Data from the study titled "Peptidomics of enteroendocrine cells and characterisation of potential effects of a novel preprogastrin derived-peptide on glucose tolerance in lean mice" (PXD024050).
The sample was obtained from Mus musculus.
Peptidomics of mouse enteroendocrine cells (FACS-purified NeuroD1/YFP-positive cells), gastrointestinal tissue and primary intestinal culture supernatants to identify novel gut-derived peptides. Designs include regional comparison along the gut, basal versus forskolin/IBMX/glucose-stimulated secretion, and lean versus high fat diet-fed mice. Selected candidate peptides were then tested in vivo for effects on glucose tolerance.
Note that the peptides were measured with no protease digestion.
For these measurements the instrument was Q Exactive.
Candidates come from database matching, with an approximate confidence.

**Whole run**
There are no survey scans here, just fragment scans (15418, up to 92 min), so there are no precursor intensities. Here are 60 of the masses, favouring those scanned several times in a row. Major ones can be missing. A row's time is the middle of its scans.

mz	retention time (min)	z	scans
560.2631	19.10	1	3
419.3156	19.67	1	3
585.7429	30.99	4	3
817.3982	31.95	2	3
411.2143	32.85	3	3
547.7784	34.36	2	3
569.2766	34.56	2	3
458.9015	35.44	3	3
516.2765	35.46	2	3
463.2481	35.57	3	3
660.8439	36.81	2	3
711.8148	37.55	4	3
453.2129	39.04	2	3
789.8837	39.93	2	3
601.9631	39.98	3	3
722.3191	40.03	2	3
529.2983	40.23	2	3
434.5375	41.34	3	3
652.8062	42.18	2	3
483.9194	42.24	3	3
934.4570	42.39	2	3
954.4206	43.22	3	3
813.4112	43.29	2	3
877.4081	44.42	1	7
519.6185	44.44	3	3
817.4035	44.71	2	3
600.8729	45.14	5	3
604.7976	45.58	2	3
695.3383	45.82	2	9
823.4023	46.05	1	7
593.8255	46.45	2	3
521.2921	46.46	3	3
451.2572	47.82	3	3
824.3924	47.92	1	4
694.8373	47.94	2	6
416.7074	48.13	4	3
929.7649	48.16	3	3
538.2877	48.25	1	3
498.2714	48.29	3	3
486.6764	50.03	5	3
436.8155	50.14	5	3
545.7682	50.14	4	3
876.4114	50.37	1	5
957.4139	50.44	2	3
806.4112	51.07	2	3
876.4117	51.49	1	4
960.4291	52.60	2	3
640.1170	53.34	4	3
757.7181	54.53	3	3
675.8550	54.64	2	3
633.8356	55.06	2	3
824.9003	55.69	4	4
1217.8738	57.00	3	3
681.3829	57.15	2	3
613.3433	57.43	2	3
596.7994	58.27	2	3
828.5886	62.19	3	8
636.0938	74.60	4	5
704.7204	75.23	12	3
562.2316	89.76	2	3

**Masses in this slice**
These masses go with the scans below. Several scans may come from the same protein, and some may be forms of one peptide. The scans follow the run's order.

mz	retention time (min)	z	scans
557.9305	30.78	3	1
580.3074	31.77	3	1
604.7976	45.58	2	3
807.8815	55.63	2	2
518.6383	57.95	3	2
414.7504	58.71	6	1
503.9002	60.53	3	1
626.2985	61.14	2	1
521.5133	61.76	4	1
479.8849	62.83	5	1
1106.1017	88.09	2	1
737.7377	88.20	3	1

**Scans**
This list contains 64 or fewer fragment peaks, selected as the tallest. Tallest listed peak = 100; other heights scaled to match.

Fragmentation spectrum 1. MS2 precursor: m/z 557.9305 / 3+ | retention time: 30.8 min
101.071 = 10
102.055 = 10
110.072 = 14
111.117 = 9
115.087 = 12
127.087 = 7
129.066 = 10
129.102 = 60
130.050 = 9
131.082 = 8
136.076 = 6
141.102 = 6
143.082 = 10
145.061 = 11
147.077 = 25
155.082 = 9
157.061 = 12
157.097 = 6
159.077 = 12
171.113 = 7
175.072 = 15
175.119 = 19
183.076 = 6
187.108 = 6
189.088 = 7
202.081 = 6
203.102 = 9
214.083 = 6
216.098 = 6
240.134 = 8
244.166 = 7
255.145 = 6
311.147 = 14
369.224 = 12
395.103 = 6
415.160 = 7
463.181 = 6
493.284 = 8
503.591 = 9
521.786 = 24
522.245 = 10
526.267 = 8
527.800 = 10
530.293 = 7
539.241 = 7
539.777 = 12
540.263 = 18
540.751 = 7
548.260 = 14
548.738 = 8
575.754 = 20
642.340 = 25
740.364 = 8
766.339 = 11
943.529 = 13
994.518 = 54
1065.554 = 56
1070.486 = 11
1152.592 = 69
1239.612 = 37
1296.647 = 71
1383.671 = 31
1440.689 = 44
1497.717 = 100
Ion assignments:
101.071  internal AG-CO
129.066  internal AG
131.082  internal SA-CO
145.061  internal SG
147.077  a2+
157.061  b2-H2O+
159.077  internal SA
175.072  b2+
175.119  y1+
202.081  internal SGG
214.083  b3-H2O+
216.098  internal SAG
255.145  y2-NH3+
369.224  y3+
415.160  b6-H2O+
740.364  y17-H2O++
994.518  y10+
1065.554  y11+
1152.592  y12+
1239.612  y13+
1296.647  y14+
1383.671  y15+
1440.689  y16+
1497.717  y17+
Proposed peptide: SSGGSGSSAGGSGNPRPPR (0.99)
Source protein: Hsp70-binding protein 1 (Hspbp1, Q99P31)

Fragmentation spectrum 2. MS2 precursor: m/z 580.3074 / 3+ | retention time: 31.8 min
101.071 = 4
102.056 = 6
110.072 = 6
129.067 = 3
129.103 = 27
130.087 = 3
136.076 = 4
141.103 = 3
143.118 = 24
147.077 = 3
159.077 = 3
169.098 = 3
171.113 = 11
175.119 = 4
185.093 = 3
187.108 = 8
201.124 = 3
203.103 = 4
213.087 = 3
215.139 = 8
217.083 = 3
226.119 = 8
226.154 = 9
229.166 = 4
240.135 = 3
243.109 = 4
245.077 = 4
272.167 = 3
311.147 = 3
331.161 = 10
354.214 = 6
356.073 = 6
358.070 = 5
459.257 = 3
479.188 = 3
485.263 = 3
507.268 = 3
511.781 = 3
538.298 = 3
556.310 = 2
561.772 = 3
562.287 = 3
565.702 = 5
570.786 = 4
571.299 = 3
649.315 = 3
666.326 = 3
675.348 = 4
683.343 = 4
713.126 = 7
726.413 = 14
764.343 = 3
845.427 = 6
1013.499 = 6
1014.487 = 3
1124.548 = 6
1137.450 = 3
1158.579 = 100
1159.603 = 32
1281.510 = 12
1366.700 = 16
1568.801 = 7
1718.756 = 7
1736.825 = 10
Ion assignments:
101.071  imm Q
143.118  a2+
171.113  b2+
217.083  y2-NH3+
226.119  internal PAG
331.161  y3+
354.214  internal PKQ
459.257  y4+
675.348  y13-NH3++
683.343  y6-H2O+
726.413  b7+
1013.499  y10+
1366.700  y13+
1568.801  y15+
Proposed peptide: AVTTPKQPAGSNQKPQS (0.90)
Source protein: Nucleolar and coiled-body phosphoprotein 1 (Nolc1, E9Q5C9)

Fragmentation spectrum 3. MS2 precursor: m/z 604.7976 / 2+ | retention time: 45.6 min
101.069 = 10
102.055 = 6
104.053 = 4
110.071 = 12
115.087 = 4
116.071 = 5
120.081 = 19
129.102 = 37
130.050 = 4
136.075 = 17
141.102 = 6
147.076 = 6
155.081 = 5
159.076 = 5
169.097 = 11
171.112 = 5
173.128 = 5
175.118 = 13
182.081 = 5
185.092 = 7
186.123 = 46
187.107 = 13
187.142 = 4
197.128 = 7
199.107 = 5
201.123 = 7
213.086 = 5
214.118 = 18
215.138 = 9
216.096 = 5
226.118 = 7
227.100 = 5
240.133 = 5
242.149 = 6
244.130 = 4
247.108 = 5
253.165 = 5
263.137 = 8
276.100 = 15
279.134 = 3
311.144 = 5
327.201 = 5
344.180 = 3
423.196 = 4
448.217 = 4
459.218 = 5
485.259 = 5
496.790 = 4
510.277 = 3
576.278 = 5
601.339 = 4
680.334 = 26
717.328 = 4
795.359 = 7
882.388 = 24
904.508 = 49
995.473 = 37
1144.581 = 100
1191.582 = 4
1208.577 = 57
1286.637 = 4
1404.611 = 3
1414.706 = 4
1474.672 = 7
Ion assignments:
136.075  imm Y
182.081  y1+
186.123  a2+
214.118  b2+
327.201  b3+
576.278  y5-NH3+
680.334  y6+
795.359  y7+
882.388  y8+
995.473  y9+
1208.577  precursor+
Proposed peptide: NVLSDSRPASY (0.85); alternatively NVLGHMQQGGAP (0.05)
Another sequence also explains some of the peaks.
Source protein: Coronin-1B (Coro1b, Q9WUM3)

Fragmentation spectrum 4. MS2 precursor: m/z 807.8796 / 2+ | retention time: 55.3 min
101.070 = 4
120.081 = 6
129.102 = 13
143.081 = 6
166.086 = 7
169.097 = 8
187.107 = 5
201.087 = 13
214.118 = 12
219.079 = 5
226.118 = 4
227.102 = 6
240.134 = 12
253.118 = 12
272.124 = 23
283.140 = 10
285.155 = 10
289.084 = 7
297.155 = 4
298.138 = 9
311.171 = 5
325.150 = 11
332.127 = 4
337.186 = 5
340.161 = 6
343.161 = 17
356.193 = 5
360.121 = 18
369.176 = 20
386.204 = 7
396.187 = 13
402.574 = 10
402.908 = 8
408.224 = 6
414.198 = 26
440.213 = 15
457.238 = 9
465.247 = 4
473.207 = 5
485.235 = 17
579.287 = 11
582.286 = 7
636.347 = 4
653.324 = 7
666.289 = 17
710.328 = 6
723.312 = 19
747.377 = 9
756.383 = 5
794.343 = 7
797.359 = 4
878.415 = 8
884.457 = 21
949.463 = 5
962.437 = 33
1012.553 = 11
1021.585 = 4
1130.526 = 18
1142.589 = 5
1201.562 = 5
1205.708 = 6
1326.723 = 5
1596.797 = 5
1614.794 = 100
Ion assignments:
101.070  imm Q
120.081  imm F
166.086  y1+
201.087  b2+
214.118  internal AAA
226.118  internal AGP
240.134  internal AAP
253.118  y2+
272.124  b3+
283.140  internal PGQ
285.155  internal AAAA
297.155  internal PAAG
311.171  internal AAAP
325.150  b4-H2O+
337.186  internal APAP
340.161  internal GPGQ
343.161  b4+
386.204  a5+
396.187  b5-H2O+
408.224  internal PAPAA
414.198  b5+
457.238  a6+
465.247  internal PAPAAG
485.235  b6+
582.286  b7+
653.324  b8+
666.289  y6+
723.312  y7+
794.343  y8+
949.463  b12+
962.437  y10+
1130.526  y12+
1201.562  y13+
Proposed peptide: AEAAAAPAPAAGPGQMSF (0.99)
Source protein: ATP synthase F(1) complex subunit delta, mitochondrial (Atp5f1d, Q9D3D9)

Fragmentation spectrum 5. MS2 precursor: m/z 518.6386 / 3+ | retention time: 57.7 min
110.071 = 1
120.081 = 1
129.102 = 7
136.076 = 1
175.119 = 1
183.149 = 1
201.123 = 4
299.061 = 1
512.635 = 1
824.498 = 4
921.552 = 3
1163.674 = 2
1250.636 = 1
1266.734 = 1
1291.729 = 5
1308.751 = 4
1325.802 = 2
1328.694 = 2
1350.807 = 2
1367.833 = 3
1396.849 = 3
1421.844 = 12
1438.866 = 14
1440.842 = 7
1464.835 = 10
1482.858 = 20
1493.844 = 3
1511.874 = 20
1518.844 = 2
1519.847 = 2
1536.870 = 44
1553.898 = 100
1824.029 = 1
Ion assignments:
201.123  a2+
512.635  precursor-H2O+++
1291.729  b11-NH3+
1308.751  b11+
1325.802  y11+
1421.844  y12-NH3+
1438.866  y12+
1464.835  b12+
1553.898  precursor+
Proposed peptide: DIQLARRIRGERA (0.90)
Source protein: Histone H3.3 (H3-3a, P84244) (or a close relative)

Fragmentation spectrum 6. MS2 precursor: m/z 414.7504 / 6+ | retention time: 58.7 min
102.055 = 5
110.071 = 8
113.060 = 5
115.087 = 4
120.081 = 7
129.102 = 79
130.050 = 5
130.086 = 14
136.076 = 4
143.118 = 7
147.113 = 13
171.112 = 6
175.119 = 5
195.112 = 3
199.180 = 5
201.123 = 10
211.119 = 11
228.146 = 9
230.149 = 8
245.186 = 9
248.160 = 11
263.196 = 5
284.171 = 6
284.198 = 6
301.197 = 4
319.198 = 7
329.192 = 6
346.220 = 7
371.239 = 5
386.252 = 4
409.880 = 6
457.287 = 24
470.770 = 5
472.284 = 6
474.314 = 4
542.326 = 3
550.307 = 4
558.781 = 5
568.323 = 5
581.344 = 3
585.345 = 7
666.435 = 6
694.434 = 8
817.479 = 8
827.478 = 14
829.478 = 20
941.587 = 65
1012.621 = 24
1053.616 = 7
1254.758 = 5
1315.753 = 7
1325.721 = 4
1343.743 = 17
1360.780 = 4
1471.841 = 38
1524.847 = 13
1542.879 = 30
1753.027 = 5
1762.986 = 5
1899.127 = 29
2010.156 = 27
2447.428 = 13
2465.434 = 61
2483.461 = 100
Ion assignments:
129.102  y1-H2O+
130.086  y1-NH3+
147.113  y1+
211.119  b2-NH3+
228.146  b2+
230.149  y6+++
248.160  y2+
284.171  b5-H2O++
301.197  a3+
319.198  y3+
329.192  b3+
386.252  internal RTK
457.287  b4+
542.326  y5-H2O+
568.323  b5-NH3+
585.345  b5+
694.434  internal PRKQLA
941.587  y8+
1012.621  y9+
1254.758  y12+
1315.753  a13+
1343.743  b13+
1471.841  b14+
1542.879  b15+
1899.127  y18+
2010.156  y19-NH3+
2483.461  precursor+
Proposed peptide: ARTKQTARKSTGGKAPRKQLATK (0.99)
Source protein: Histone H3.3 (H3-3a, P84244) (or a close relative)

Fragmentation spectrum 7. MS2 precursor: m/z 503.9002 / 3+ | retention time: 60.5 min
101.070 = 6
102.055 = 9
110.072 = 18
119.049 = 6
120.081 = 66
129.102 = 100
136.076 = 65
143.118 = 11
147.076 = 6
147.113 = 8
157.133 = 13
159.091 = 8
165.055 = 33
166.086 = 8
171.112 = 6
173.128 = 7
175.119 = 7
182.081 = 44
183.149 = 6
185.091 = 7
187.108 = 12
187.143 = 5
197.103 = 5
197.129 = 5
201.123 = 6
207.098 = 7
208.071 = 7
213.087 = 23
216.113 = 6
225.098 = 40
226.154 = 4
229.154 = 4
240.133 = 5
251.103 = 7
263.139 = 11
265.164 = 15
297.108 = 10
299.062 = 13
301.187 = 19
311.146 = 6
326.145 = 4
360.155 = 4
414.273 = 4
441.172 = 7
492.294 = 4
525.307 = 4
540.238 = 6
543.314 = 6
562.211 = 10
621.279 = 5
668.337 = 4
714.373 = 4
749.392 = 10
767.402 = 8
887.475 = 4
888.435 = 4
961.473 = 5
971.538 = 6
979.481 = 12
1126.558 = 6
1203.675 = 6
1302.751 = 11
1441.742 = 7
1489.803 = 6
Ion assignments:
110.072  imm H
120.081  imm F
136.076  imm Y
182.081  y1+
197.103  a2+
225.098  b2+
297.108  y2+
326.145  b3+
360.155  internal PDF
441.172  b4+
540.238  b5+
562.211  internal PDFSD
668.337  b6+
749.392  b7-H2O+
767.402  b7+
961.473  b9-H2O+
979.481  b9+
1126.558  b10+
Proposed peptide: SHTDVKVPDFSDY (0.99)
Source protein: Cytochrome b-c1 complex subunit Rieske, mitochondrial (Uqcrfs1, Q9CR68)

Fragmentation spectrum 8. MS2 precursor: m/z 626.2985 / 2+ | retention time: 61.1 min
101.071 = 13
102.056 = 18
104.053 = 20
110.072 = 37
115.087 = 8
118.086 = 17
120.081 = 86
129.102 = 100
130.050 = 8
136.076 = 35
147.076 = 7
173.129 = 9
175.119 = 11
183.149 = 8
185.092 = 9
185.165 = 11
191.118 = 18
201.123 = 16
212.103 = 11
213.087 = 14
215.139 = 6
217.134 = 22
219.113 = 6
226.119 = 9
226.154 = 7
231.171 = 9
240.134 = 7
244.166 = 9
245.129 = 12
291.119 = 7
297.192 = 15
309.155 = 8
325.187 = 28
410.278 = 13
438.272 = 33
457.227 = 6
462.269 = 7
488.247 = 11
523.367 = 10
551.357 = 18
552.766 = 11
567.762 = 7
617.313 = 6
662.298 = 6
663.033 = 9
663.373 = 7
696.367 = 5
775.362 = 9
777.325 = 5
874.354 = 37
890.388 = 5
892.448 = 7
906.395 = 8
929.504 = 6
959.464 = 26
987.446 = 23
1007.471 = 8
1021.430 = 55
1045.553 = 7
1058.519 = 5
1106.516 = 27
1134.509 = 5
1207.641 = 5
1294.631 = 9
Ion assignments:
102.056  imm E
104.053  imm M
118.086  y1+
120.081  imm F
217.134  a2+
231.171  y2+
245.129  b2+
552.766  y10++
567.762  b10++
775.362  b7+
892.448  y8+
906.395  b8+
1007.471  y9+
1021.430  b9+
1106.516  a10+
1134.509  b10+
Proposed peptide: FPDGTKEMDIV (0.99)
Source protein: Serine protease inhibitor A3K (Serpina3k, P07759)

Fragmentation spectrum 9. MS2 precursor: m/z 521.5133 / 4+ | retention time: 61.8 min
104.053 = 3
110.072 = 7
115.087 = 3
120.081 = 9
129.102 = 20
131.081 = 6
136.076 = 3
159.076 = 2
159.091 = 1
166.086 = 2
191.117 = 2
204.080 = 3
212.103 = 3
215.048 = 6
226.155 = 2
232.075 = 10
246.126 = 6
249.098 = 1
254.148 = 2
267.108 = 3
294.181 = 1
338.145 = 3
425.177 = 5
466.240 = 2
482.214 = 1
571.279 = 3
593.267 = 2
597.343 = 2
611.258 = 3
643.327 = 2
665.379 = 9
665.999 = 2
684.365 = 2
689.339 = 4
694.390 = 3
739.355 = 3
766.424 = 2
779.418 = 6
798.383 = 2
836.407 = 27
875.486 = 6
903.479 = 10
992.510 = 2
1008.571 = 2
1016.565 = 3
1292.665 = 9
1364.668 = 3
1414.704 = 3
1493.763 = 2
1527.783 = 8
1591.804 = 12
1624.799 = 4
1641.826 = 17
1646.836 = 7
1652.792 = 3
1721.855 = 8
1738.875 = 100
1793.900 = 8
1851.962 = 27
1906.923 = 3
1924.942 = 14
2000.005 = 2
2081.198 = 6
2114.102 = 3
Ion assignments:
110.072  imm H
120.081  imm F
166.086  y1+
204.080  a2+
212.103  internal PN
226.155  internal PK
232.075  b2+
482.214  y3+
611.258  y4+
643.327  y10++
739.355  y5+
798.383  b7+
836.407  y6+
1414.704  y11+
1527.783  y12+
1624.799  y13-NH3+
1641.826  y13+
1721.855  y14-NH3+
1738.875  y14+
1851.962  y15+
Proposed peptide: AC(cam)LPNLERVGHPKERC(cam)F (0.99)
Source protein: NADH-cytochrome b5 reductase 3 (Cyb5r3, Q9DCN2)

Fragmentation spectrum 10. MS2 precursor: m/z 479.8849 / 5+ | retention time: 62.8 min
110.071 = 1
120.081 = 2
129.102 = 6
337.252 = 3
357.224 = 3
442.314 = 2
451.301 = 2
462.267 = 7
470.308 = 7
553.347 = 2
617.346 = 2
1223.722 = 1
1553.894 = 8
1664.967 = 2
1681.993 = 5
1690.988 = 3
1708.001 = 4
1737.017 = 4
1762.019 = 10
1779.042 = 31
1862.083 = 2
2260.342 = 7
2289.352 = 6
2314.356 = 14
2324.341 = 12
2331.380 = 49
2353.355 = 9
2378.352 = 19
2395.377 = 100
Ion assignments:
120.081  b2-NH3++
357.224  b3+
442.314  a4+
470.308  b4+
553.347  b5-CH4SO+
617.346  b5+
1553.894  y13+
1664.967  y14-NH3+
1681.993  y14+
1762.019  y15-NH3+
1779.042  y15+
1862.083  y16-CH4SO+
2395.377  precursor+
Proposed peptide: RVTIM(ox)PKDIQLARRIRGERA (0.90)
Source protein: Histone H3.3 (H3-3a, P84244) (or a close relative)

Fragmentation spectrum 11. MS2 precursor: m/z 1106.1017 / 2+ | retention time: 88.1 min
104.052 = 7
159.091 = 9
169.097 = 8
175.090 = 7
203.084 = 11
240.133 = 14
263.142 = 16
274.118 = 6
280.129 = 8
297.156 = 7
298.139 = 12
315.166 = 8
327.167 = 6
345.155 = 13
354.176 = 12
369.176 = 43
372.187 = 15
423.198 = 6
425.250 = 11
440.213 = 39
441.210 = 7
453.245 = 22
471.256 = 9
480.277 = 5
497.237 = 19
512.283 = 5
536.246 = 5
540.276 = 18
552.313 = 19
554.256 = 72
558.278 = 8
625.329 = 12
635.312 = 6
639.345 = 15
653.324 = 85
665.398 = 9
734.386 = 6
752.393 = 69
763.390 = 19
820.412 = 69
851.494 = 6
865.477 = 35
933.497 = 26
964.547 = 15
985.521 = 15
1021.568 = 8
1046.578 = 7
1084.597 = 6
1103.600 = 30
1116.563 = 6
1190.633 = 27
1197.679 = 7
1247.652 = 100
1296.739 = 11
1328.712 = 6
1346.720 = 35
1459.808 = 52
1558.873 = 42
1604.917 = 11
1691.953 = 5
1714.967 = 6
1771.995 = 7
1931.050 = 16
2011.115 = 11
Ion assignments:
104.052  imm M
159.091  imm W
169.097  internal PA
175.090  internal AM-CO
203.084  internal AM
240.133  internal PAA
263.142  y2+
274.118  internal SW
280.129  b3-H2O+
297.156  internal PAAG
298.139  b3+
315.166  internal GSGL
327.167  internal SPAA
345.155  internal SWA
354.176  internal PAAGG
369.176  b4+
440.213  b5+
453.245  internal PAAGGV
497.237  b6+
536.246  b7-H2O+
554.256  b7+
625.329  a8+
635.312  b8-H2O+
653.324  b8+
734.386  b9-H2O+
752.393  b9+
763.390  y6+
820.412  y7+
865.477  b10+
933.497  y8+
964.547  b11+
1021.568  b12+
1046.578  y9+
1103.600  y10+
1190.633  y11+
1247.652  y12+
1328.712  y13-H2O+
1346.720  y13+
1459.808  y14+
1558.873  y15+
1604.917  b18+
1691.953  b19+
1714.967  y17+
1771.995  y18+
1931.050  b21-H2O+
2011.115  y21+
Proposed peptide: (ac)-ASPAAGGVVIVGSGLIGRSWAML (0.99)
Source protein: Lambda-crystallin homolog (Cryl1, Q99KP3)

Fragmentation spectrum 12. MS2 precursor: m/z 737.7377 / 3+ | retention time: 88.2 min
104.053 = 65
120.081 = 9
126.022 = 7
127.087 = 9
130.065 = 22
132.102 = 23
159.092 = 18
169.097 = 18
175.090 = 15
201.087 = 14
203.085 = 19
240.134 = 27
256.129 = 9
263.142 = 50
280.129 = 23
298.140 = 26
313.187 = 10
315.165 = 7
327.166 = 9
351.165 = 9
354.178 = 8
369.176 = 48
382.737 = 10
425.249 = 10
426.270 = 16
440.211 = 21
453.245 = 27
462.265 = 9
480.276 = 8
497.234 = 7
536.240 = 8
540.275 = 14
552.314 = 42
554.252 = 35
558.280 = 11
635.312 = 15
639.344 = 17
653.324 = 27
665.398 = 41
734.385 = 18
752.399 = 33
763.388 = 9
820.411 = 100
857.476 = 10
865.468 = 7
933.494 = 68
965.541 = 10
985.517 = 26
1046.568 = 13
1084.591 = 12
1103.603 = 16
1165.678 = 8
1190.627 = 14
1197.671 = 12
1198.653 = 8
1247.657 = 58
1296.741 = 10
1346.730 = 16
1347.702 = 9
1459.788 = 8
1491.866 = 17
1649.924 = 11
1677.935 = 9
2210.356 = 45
Same neutral mass as scan 11, in a different charge state and at about the same time. The peaks in common include scan 11's y7+, y8+, y9+, y10+, y11+, y12+, y13+ and y14+.
Ion assignments:
104.053  imm M
132.102  y1+
159.092  imm W
169.097  internal PA
175.090  internal AM-CO
201.087  b2+
203.085  internal AM
240.134  internal PAA
256.129  internal SPA
263.142  y2+
280.129  b3-H2O+
298.140  b3+
313.187  internal GGVV
315.165  internal GSGL
327.166  internal SPAA
351.165  b4-H2O+
354.178  internal PAAGG
369.176  b4+
440.211  b5+
453.245  internal PAAGGV
497.234  b6+
536.240  b7-H2O+
552.314  y10++
554.252  b7+
635.312  b8-H2O+
653.324  b8+
734.385  b9-H2O+
752.399  b9+
763.388  y6+
820.411  y7+
865.468  b10+
933.494  y8+
1046.568  y9+
1103.603  y10+
1190.627  y11+
1247.657  y12+
1346.730  y13+
1459.788  y14+
Proposed peptide: (ac)-ASPAAGGVVIVGSGLIGRSWAML (0.99)
Source protein: Lambda-crystallin homolog (Cryl1, Q99KP3)

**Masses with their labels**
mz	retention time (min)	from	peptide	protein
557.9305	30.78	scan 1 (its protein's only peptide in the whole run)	SSGGSGSSAGGSGNPRPPR	Hspbp1 (rests on one peptide)
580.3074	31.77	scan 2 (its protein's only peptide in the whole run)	AVTTPKQPAGSNQKPQS	Nolc1 (rests on one peptide)
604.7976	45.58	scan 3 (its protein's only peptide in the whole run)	NVLSDSRPASY	Coro1b (rests on one peptide)
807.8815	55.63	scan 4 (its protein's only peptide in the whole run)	AEAAAAPAPAAGPGQMSF	Atp5f1d (rests on one peptide)
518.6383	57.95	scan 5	DIQLARRIRGERA	H3-3a (or a close relative)
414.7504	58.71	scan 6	ARTKQTARKSTGGKAPRKQLATK	H3-3a (or a close relative)
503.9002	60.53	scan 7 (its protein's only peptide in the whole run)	SHTDVKVPDFSDY	Uqcrfs1 (rests on one peptide)
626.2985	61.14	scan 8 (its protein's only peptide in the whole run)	FPDGTKEMDIV	Serpina3k (rests on one peptide)
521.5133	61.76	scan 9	AC(cam)LPNLERVGHPKERC(cam)F	Cyb5r3
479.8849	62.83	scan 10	RVTIM(ox)PKDIQLARRIRGERA	H3-3a (or a close relative)
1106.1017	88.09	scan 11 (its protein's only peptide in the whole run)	(ac)-ASPAAGGVVIVGSGLIGRSWAML	Cryl1 (rests on one peptide)
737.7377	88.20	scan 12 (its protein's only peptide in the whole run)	(ac)-ASPAAGGVVIVGSGLIGRSWAML	Cryl1 (rests on one peptide)

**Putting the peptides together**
- Scans 5, 6 and 10: 3 peptides of Histone H3.3 (H3-3a, P84244). These scans cover residues 2-24 and 117-136 of its 136 residues. Each could also come from a close relative.